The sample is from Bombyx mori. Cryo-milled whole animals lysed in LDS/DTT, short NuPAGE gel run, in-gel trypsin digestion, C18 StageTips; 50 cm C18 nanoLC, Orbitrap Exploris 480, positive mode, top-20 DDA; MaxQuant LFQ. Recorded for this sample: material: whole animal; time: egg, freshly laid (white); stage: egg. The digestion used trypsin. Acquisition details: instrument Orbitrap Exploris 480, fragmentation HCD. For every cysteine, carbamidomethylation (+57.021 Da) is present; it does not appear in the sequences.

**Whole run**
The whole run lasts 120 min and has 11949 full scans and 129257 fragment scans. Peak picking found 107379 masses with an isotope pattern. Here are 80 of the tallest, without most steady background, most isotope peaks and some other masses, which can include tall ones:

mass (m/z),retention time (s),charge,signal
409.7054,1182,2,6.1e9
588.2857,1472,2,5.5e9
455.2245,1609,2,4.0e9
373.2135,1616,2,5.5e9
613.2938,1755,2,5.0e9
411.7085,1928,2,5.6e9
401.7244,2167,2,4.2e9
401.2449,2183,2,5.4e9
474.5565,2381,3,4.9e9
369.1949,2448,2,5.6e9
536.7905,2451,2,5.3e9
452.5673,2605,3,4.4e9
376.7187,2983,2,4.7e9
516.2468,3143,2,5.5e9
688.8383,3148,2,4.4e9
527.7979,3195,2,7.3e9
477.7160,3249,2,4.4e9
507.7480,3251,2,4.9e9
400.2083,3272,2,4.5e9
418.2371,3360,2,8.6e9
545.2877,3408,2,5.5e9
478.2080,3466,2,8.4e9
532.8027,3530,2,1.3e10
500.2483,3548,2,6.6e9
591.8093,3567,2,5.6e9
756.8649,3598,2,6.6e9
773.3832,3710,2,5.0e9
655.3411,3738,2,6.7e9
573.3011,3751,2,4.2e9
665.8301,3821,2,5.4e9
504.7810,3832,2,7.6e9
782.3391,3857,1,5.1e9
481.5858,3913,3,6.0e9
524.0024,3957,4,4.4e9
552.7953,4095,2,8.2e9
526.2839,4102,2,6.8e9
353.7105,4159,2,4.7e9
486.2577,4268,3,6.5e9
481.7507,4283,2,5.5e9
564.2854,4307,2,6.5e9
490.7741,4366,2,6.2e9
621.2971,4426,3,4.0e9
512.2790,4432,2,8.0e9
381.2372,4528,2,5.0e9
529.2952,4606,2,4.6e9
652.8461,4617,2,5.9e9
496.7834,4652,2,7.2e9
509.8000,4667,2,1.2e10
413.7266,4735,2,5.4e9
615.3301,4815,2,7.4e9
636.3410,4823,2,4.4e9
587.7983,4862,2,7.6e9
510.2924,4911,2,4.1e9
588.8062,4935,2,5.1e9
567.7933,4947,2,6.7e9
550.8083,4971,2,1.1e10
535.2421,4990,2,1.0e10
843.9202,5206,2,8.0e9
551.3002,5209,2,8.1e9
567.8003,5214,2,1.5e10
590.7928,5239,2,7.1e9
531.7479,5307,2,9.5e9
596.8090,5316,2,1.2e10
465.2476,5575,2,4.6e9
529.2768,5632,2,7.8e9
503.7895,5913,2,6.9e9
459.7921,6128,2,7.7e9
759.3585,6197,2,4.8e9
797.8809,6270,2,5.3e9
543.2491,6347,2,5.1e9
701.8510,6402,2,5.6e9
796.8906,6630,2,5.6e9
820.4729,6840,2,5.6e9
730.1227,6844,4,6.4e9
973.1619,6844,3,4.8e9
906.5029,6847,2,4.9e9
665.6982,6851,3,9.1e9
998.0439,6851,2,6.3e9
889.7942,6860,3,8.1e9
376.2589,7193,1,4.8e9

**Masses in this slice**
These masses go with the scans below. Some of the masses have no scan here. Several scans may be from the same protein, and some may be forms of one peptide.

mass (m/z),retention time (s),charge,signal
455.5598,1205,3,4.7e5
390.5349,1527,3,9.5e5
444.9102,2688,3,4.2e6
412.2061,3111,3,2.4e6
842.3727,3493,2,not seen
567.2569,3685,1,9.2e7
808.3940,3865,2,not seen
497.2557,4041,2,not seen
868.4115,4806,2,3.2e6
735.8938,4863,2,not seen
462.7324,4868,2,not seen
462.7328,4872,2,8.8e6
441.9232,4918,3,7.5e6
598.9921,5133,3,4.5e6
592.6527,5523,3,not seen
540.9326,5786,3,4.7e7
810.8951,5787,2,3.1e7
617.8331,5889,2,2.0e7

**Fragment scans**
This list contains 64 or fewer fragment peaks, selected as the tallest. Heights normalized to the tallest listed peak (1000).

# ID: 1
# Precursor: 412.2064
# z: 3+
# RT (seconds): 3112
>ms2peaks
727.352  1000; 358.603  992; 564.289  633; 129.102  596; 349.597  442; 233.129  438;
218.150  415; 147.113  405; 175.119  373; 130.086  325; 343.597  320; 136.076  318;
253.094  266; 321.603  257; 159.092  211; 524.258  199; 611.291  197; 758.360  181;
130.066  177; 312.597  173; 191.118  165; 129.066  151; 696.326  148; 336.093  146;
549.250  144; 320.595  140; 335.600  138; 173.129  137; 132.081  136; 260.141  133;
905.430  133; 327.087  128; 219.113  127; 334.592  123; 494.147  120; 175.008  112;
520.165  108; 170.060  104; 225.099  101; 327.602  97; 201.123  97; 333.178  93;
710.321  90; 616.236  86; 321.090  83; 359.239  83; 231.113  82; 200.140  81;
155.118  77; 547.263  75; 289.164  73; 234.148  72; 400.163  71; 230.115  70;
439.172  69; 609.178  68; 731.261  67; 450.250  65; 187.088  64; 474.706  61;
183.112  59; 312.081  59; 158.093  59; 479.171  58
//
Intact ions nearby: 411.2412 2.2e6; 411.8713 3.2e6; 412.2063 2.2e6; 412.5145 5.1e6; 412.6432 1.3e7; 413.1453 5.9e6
Ions assigned: 175.119 (y1 +R), 524.258 (y4 +PHD), 611.291 (y5 +S), 758.360 (y6 +F), 905.430 (y7 +F), 201.123 (b2 +VT), 158.093 (y1-NH3), 183.112 (b2-H2O), 173.129 (a2)
Match: VTQFFSPHDR as its M+1 isotope
Confidence: 90%
Protein: Uncharacterized protein (A0A8R2DLR8)

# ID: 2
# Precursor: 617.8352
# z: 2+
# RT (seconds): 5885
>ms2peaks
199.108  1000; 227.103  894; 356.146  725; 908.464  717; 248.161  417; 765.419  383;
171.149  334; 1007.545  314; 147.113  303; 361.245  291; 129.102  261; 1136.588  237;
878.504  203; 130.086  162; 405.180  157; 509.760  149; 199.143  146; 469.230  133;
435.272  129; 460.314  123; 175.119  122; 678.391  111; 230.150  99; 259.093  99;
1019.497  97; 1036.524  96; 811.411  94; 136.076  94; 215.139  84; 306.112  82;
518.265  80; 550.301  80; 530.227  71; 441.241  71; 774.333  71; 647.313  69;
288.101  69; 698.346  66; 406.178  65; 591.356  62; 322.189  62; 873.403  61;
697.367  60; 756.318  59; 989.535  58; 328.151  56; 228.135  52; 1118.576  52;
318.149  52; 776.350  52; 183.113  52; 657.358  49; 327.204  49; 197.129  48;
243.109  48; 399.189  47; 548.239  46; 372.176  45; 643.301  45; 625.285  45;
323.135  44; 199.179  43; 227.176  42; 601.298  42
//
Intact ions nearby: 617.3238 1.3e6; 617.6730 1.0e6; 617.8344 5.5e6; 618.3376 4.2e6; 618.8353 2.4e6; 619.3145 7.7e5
Ions assigned: 175.119 (y1 +R), 322.189 (y2 +F), 435.272 (y3 +L), 550.301 (y4 +D), 697.367 (y5 +F), 811.411 (y6 +N), 908.464 (y7 +P), 1036.524 (y8 +Q), 199.143 (b2 +VV), 327.204 (b3 +Q), 1019.497 (y8-NH3), 509.760 (y8-H2O^2), 1118.576 (y9-NH3), 171.149 (a2)
Match: VVQPNFDLFR
Confidence: 99%
Protein: Uncharacterized protein (A0A8R2DLR8)

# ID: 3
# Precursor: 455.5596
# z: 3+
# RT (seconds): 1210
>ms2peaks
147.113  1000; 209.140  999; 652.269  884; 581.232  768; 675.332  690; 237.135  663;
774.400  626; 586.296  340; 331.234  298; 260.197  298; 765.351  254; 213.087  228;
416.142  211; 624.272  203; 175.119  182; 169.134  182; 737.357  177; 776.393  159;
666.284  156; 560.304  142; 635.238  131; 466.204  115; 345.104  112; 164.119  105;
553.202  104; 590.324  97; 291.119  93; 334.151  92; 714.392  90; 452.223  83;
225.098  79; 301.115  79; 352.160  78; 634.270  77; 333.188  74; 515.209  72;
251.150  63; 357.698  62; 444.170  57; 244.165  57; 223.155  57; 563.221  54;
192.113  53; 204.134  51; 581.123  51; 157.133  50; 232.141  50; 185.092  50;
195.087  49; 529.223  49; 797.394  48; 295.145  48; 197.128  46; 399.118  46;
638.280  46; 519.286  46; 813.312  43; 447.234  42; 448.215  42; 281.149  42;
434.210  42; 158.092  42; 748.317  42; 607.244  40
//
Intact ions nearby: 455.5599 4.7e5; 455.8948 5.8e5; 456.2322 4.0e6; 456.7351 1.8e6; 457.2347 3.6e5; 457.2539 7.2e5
Ions assigned: nothing assigned
Match: no confident match

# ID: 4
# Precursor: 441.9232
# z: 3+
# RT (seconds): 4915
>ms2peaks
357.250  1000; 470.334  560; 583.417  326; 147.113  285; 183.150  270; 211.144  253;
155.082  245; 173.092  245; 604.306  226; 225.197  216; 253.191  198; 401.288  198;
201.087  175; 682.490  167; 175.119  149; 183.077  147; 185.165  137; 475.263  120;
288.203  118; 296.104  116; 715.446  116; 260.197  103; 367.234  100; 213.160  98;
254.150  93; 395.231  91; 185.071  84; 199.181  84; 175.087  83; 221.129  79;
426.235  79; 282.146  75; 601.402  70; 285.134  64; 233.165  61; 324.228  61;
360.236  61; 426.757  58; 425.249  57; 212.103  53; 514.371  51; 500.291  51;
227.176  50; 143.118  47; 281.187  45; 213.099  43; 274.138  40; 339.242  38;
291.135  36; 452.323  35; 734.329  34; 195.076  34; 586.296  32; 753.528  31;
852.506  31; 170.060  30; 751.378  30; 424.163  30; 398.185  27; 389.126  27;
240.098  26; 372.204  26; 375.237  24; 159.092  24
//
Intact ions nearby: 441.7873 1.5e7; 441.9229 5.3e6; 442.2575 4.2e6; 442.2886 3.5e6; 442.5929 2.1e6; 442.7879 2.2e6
Ions assigned: 175.119 (y1 +R), 288.203 (y2 +L), 401.288 (y3 +I), 514.371 (y4 +L), 601.402 (y5 +S), 715.446 (y6 +N), 852.506 (y7 +H), 426.757 (y7^2), 500.291 (y8^2 +F), 212.103 (b2 +NP), 195.076 (b2-NH3)
Match: NPLFHNSLILR
Confidence: 90%
Protein: Uncharacterized protein (A0A8R2DLR8)
Probably co-isolated: EAVILPIK/2 at m/z 441.79, with 147.113 (y1), 201.087 (b2), 260.197 (y2), 357.250 (y3), 470.334 (y4), 583.417 (y5), 682.490 (y6), 753.528 (y7)

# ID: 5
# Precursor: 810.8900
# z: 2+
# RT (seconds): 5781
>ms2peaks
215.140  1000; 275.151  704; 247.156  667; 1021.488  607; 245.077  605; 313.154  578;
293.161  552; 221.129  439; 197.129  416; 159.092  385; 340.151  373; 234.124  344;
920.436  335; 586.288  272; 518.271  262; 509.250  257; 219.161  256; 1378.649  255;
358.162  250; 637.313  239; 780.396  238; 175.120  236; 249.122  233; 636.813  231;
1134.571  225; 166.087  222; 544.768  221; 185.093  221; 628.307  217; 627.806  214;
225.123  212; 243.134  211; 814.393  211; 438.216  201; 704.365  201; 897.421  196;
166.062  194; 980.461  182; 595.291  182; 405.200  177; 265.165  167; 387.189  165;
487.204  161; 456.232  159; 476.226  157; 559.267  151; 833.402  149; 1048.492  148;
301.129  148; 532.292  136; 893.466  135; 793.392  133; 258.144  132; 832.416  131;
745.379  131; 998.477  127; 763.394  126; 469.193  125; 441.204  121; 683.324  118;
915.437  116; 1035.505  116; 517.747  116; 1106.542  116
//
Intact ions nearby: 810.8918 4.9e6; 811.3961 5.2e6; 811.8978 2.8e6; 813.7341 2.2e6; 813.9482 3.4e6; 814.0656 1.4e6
Ions assigned: 405.200 (y3 +EEK), 704.365 (y5 +WL), 833.402 (y6 +E), 920.436 (y7 +S), 1021.488 (y8 +T), 1134.571 (y9 +L), 1378.649 (y11 +DE), 243.134 (b2 +EI), 358.162 (b3 +D), 487.204 (b4 +E), 258.144 (y2-H2O), 387.189 (y3-H2O), 559.267 (y9-NH3^2), 225.123 (b2-H2O), 340.151 (b3-H2O), 469.193 (b4-H2O), 683.324 (b6-H2O), 215.140 (a2), 159.092 (immonium W)
Match: EIDELTSEWLEEK
Confidence: 99%
Protein: Glia maturation factor beta (100101176, Q1HPS3)

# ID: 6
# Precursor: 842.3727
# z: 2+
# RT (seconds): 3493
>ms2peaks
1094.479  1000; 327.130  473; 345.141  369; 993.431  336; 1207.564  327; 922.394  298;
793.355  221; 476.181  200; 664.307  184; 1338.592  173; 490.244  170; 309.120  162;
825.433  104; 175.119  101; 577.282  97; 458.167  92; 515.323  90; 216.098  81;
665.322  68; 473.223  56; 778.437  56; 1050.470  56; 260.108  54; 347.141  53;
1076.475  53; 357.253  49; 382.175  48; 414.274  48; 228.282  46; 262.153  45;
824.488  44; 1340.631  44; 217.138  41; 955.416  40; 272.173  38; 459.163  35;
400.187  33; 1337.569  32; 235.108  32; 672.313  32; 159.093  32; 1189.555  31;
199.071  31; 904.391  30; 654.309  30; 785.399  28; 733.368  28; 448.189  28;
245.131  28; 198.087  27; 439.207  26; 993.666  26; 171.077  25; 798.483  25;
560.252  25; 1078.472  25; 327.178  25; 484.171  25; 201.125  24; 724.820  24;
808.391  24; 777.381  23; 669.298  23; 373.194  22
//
Ions assigned: 175.119 (y1 +R), 262.153 (y2 +S), 490.244 (y4 +PM), 577.282 (y5 +S), 664.307 (y6 +S), 793.355 (y7 +E), 922.394 (y8 +E), 993.431 (y9 +A), 1094.479 (y10 +T), 1207.564 (y11 +I), 1338.592 (y12 +M), 345.141 (b3 +ESQ), 476.181 (b4 +M), 473.223 (y4-NH3), 560.252 (y5-NH3), 904.391 (y8-H2O), 1076.475 (y10-H2O), 1189.555 (y11-H2O), 724.820 (y13-H2O^2), 199.071 (b2-H2O), 327.130 (b3-H2O), 458.167 (b4-H2O), 448.189 (a4), 198.087 (int. SQ-H2O), 216.098 (int. SQ), 217.138 (int. MI-CO), 245.131 (int. MI), 260.108 (int. QM), 347.141 (int. SQM)
Match: ESQMITAEESSPMSR as its M+1 isotope
Confidence: 99%
Protein: Uncharacterized protein (A0A8R2DLR8)

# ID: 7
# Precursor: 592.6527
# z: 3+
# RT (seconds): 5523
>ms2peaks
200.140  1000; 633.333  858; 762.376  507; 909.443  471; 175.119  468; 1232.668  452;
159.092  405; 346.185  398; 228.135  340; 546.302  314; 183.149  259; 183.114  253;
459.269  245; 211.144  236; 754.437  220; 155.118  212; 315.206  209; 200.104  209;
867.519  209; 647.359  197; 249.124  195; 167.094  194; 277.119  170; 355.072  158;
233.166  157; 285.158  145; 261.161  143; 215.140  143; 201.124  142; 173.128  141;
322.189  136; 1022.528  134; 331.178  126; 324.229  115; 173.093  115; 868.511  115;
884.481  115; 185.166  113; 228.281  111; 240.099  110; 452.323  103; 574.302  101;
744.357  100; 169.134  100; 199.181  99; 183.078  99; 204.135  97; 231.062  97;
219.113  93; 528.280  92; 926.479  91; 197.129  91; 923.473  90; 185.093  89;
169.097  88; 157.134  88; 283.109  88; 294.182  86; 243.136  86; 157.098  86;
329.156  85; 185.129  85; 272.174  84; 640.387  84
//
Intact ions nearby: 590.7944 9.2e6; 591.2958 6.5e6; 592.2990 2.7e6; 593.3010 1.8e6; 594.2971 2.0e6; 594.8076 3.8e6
Ions assigned: 175.119 (y1 +R), 346.185 (y3 +GN), 459.269 (y4 +L), 546.302 (y5 +S), 633.333 (y6 +S), 762.376 (y7 +E), 909.443 (y8 +F), 1022.528 (y9 +I), 1232.668 (y11 +PL), 228.135 (b2 +NL), 285.158 (b3 +G), 754.437 (b7), 867.519 (b8 +I), 329.156 (y3-NH3), 200.140 (a2), 173.128 (int. SL-CO), 183.114 (int. SL-H2O), 183.149 (int. PL-CO), 201.124 (int. SL), 211.144 (int. PL), 233.166 (int. IF-CO), 249.124 (int. FE-CO), 261.161 (int. IF), 277.119 (int. FE), 324.229 (int. PLI), 452.323 (int. KPLI)
Match: NLGMKPLIFESSLGNR
Confidence: 99%
Protein: Uncharacterized protein (A0A8R2DLR8)

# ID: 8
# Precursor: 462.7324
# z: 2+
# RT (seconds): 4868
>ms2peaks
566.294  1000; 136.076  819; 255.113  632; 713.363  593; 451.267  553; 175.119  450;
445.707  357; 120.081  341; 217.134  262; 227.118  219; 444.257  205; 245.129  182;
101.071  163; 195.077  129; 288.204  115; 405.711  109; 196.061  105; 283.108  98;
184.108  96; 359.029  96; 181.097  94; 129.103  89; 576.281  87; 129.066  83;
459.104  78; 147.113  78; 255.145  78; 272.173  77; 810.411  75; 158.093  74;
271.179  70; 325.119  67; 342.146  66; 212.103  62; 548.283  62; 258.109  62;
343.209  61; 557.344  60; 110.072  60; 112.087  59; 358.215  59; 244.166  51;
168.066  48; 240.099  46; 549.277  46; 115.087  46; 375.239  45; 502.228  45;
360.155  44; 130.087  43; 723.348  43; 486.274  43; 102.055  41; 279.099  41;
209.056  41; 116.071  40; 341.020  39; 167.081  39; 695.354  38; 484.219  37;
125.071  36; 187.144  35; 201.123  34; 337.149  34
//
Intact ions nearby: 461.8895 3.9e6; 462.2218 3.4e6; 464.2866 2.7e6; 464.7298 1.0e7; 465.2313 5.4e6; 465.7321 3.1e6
Ions assigned: 175.119 (y1 +R), 288.204 (y2 +L), 451.267 (y3 +Y), 566.294 (y4 +D), 713.363 (y5 +F), 810.411 (y6 +P), 405.711 (y6^2), 212.103 (b2 +NP), 158.093 (y1-NH3), 271.179 (y2-NH3), 548.283 (y4-H2O), 695.354 (y5-H2O), 195.077 (b2-NH3), 342.146 (b3-NH3), 184.108 (a2), 217.134 (int. PF-CO), 245.129 (int. PF), 279.099 (int. DY), 360.155 (int. PFD), 112.087 (immonium R-NH3), 120.081 (immonium F), 136.076 (immonium Y)
Match: NPFDYLR
Confidence: 99%
Protein: Uncharacterized protein (A0A8R2DLR8)

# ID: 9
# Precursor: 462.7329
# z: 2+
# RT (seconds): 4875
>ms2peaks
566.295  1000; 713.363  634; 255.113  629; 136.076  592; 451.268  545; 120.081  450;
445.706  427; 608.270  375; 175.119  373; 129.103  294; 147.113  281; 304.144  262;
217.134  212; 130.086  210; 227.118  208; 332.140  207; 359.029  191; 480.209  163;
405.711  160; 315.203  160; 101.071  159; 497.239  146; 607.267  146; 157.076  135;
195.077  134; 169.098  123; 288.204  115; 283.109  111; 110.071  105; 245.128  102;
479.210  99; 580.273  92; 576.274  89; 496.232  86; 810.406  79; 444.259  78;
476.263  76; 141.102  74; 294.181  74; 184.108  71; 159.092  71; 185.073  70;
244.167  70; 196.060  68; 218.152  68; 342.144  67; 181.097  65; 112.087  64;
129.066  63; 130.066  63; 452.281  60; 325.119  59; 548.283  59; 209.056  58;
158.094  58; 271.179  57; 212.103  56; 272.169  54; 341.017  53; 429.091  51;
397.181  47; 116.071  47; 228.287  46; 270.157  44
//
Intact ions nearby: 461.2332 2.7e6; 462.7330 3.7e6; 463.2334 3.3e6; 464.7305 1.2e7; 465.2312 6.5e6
Same precursor as scan 8 and at about the same time. Recurring here: that scan's b2, y1, y2, y3, y4, y5 and y6^2.
Ions assigned: 175.119 (y1 +R), 288.204 (y2 +L), 451.268 (y3 +Y), 566.295 (y4 +D), 713.363 (y5 +F), 405.711 (y6^2 +P), 212.103 (b2 +NP), 158.094 (y1-NH3), 271.179 (y2-NH3), 548.283 (y4-H2O), 195.077 (b2-NH3), 342.144 (b3-NH3), 184.108 (a2), 217.134 (int. PF-CO), 245.128 (int. PF), 112.087 (immonium R-NH3), 120.081 (immonium F), 136.076 (immonium Y)
Match: NPFDYLR
Confidence: 99%
Protein: Uncharacterized protein (A0A8R2DLR8)

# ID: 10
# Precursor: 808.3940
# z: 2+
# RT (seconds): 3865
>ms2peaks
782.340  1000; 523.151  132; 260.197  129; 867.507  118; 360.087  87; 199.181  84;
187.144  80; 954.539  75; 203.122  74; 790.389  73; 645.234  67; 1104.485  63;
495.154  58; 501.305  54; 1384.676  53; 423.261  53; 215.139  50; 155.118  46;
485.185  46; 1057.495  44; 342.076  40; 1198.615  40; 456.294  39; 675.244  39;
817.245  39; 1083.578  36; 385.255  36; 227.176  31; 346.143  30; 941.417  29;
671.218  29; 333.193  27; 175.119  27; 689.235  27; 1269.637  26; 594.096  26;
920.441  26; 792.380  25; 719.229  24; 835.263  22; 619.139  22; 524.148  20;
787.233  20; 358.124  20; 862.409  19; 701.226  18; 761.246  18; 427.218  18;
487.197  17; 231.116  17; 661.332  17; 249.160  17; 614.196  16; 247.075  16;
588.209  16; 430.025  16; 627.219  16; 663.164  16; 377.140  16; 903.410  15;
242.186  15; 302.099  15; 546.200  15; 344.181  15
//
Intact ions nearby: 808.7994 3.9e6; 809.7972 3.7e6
Ions assigned: 175.119 (y1 +R), 385.255 (y3 +PI), 456.294 (y4 +A), 867.507 (y8), 954.539 (y9 +S), 1083.578 (y10 +E), 1198.615 (y11 +D), 1269.637 (y12 +A), 1384.676 (y13 +D), 231.116 (b2 +VM), 346.143 (b3 +D), 203.122 (a2)
Match: VMDADESPSQVAPIR as its M+1 isotope
Confidence: 99%
Protein: Uncharacterized protein (A0A8R2DLR8)

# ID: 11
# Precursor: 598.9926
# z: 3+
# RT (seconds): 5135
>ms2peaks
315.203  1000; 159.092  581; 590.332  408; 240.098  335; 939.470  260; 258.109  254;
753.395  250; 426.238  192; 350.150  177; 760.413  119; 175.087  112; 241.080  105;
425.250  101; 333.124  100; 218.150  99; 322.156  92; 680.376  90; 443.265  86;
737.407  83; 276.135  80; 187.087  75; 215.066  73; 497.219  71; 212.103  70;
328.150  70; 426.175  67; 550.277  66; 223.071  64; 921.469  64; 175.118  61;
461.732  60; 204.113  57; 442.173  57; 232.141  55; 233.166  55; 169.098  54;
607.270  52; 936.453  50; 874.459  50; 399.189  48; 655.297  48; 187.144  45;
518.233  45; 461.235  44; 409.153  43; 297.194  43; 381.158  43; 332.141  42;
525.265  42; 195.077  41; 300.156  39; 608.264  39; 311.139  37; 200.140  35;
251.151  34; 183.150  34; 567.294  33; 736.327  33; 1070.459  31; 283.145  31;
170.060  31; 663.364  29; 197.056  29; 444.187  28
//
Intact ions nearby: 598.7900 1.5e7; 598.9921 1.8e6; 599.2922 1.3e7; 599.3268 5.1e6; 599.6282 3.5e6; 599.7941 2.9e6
Ions assigned: 175.118 (y1 +R), 550.277 (y4 +NFN), 663.364 (y5 +I), 760.413 (y6 +P), 874.459 (y7 +N), 251.151 (b2 +LH), 567.294 (b5 +TTN), 680.376 (b6 +L)
Match: LHTTNLLQNPINFNR
Confidence: 90%
Protein: Uncharacterized protein (A0A8R2DLR8)

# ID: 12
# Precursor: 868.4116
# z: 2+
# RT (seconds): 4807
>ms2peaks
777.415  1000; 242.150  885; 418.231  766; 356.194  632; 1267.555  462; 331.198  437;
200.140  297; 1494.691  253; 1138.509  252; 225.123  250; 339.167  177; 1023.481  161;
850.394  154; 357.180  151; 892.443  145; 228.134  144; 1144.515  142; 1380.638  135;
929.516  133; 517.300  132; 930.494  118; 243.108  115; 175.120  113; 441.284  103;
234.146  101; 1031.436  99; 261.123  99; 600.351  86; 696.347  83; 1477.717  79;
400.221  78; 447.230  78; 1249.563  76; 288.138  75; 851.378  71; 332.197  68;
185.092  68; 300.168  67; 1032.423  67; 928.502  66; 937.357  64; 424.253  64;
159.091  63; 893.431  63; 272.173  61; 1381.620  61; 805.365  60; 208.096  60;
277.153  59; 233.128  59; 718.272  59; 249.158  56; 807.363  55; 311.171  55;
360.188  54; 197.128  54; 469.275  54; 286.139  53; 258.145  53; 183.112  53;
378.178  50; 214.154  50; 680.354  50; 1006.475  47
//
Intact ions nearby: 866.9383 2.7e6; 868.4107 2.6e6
Ions assigned: 234.146 (y2 +SK), 331.198 (y3 +P), 418.231 (y4 +S), 517.300 (y5 +V), 777.415 (y7 +PY), 892.443 (y8 +D), 1023.481 (y9 +M), 1138.509 (y10 +D), 1267.555 (y11 +E), 1380.638 (y12 +I), 1494.691 (y13 +N), 242.150 (b2 +LQ), 356.194 (b3 +N), 469.275 (b4 +I), 400.221 (y4-H2O), 225.123 (b2-NH3), 339.167 (b3-NH3), 214.154 (a2), 441.284 (a4), 185.092 (int. SP), 200.140 (int. NI-CO), 228.134 (int. NI), 233.128 (int. PY-CO), 243.108 (int. QN), 261.123 (int. PY), 357.180 (int. NIE)
Match: LQNIEDMDPYVSPSK
Confidence: 99%
Protein: Uncharacterized protein (A0A8R2DLR8)

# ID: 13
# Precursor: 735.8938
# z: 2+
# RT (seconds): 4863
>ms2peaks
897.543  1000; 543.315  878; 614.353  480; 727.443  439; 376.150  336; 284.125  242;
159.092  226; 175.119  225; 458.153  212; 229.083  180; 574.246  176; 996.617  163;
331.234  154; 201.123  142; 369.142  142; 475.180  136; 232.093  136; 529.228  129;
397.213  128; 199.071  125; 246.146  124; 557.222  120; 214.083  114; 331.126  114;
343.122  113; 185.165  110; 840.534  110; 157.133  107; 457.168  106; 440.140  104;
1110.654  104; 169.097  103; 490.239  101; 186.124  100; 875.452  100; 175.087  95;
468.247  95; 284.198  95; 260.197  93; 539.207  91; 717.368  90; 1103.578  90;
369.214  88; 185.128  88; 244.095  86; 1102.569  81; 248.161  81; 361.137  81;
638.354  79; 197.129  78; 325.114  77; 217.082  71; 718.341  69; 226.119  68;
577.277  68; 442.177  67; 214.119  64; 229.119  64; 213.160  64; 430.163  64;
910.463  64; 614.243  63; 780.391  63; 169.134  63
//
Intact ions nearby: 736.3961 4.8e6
Ions assigned: 260.197 (y2 +LK), 331.234 (y3 +A), 543.315 (y5 +PD), 614.353 (y6 +A), 727.443 (y7 +I), 897.543 (y9 +GI), 996.617 (y10 +V), 1110.654 (y11 +N), 232.093 (b3 +SGS), 361.137 (b4 +E), 475.180 (b5 +N), 574.246 (b6 +V), 214.083 (b3-H2O), 343.122 (b4-H2O), 457.168 (b5-H2O), 458.153 (b5-NH3), 557.222 (b6-NH3), 614.243 (b7-NH3), 910.463 (b10-H2O), 157.133 (int. IA-CO), 169.097 (int. AP), 185.128 (int. IA), 186.124 (int. NV-CO), 199.071 (int. SE-H2O), 214.119 (int. NV), 217.082 (int. SE), 244.095 (int. EN), 284.125 (int. APD), 284.198 (int. GII), 331.126 (int. SEN), 397.213 (int. IAPD)
Match: SGSENVGIIAPDALK
Confidence: 99%
Protein: Uncharacterized protein (A0A8R2DLR8)

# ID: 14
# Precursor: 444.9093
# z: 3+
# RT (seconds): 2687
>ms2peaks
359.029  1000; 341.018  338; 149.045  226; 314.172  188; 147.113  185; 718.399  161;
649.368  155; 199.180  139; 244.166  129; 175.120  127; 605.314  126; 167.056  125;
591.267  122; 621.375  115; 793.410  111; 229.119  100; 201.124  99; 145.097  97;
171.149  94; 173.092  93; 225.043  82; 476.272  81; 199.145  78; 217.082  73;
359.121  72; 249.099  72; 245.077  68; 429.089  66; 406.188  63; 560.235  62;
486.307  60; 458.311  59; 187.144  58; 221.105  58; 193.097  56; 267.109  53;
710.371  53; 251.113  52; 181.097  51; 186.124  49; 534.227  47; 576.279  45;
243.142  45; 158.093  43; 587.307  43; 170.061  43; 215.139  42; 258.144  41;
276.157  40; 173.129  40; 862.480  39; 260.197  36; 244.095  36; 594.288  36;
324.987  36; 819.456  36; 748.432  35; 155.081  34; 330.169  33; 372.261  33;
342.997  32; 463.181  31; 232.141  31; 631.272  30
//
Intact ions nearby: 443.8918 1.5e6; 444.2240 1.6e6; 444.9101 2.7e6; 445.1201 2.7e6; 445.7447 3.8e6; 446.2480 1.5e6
Ions assigned: 147.113 (y1 +K), 244.166 (y2 +P), 372.261 (y3 +K), 486.307 (y4 +N), 649.368 (y5 +Y), 748.432 (y6 +V), 862.480 (y7 +N), 199.180 (a2)
Match: ILDENVYNKPK
Confidence: 90%
Protein: Uncharacterized protein (A0A8R2DLR8)

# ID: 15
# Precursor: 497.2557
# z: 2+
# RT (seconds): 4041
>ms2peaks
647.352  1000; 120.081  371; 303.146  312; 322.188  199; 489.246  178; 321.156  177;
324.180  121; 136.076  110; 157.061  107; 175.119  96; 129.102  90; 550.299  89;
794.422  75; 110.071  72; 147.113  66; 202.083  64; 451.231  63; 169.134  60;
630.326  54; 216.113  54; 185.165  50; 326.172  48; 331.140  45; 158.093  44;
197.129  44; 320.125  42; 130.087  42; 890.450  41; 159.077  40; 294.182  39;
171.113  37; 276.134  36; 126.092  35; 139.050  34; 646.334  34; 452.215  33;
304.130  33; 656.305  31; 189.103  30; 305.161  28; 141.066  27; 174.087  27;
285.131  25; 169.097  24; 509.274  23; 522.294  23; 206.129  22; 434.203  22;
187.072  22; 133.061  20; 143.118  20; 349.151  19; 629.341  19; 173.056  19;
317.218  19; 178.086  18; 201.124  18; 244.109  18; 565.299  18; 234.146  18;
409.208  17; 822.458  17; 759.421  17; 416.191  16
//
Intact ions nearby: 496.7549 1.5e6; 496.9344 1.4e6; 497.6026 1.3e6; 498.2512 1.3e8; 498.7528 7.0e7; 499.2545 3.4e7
Ions assigned: nothing assigned
Match: no peptide assigned

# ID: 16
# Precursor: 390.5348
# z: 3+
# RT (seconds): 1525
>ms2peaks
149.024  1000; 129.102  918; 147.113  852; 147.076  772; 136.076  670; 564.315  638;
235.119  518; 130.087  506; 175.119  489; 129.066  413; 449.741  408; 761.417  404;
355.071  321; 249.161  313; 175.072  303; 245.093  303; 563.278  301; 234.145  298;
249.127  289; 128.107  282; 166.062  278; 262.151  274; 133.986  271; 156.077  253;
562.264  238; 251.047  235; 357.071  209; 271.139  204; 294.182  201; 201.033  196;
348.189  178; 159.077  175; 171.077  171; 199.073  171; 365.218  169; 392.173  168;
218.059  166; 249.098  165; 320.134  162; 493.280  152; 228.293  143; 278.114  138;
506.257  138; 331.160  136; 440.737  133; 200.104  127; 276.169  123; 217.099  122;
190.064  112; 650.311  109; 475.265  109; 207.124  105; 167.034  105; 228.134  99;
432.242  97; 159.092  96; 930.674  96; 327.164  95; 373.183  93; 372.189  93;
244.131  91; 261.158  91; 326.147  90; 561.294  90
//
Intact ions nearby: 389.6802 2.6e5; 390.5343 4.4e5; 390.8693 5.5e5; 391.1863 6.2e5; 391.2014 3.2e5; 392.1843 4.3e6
Ions assigned: 147.113 (y1 +K), 234.145 (y2 +S), 348.189 (y3 +N), 561.294 (y5 +NV), 761.417 (y7 +SL), 449.741 (y8^2 +H), 175.072 (b2 +SS), 129.102 (y1-H2O), 130.087 (y1-NH3), 331.160 (y3-NH3), 440.737 (y8-H2O^2), 147.076 (a2), 244.131 (a3)
Match: SSPHSLNVNSK
Confidence: 95%
Protein: Uncharacterized protein (A0A8R2DLR8)

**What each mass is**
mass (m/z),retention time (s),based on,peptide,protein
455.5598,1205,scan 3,no label,-
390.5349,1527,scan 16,SSPHSLNVNSK,Uncharacterized protein (A0A8R2DLR8)
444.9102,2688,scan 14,ILDENVYNKPK,Uncharacterized protein (A0A8R2DLR8)
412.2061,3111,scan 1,VTQFFSPHDR as its M+1 isotope,Uncharacterized protein (A0A8R2DLR8)
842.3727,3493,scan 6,ESQMITAEESSPMSR as its M+1 isotope,Uncharacterized protein (A0A8R2DLR8)
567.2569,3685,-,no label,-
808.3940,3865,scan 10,VMDADESPSQVAPIR as its M+1 isotope,Uncharacterized protein (A0A8R2DLR8)
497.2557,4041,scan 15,no label,-
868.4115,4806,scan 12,LQNIEDMDPYVSPSK,Uncharacterized protein (A0A8R2DLR8)
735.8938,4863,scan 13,SGSENVGIIAPDALK,Uncharacterized protein (A0A8R2DLR8)
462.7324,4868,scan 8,NPFDYLR,Uncharacterized protein (A0A8R2DLR8)
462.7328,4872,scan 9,NPFDYLR,Uncharacterized protein (A0A8R2DLR8)
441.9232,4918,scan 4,NPLFHNSLILR,Uncharacterized protein (A0A8R2DLR8)
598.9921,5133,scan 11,LHTTNLLQNPINFNR,Uncharacterized protein (A0A8R2DLR8)
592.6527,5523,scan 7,NLGMKPLIFESSLGNR,Uncharacterized protein (A0A8R2DLR8)
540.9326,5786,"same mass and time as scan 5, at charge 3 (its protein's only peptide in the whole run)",EIDELTSEWLEEK,Glia maturation factor beta (Q1HPS3) (rests on one peptide)
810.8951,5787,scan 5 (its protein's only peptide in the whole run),EIDELTSEWLEEK,Glia maturation factor beta (Q1HPS3) (rests on one peptide)
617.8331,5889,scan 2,VVQPNFDLFR,Uncharacterized protein (A0A8R2DLR8)

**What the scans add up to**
- Scans 1, 2, 4, 6, 7, 8, 9, 10, 11, 12, 13, 14 and 16: 12 peptides of Uncharacterized protein (A0A8R2DLR8). These scans cover residues 344-354, 773-779, 792-801, 820-829, 841-855, 903-918, 959-973, 1082-1092, 1385-1399, 1770-1784, 2095-2105 and 2226-2240 of its 2255 residues.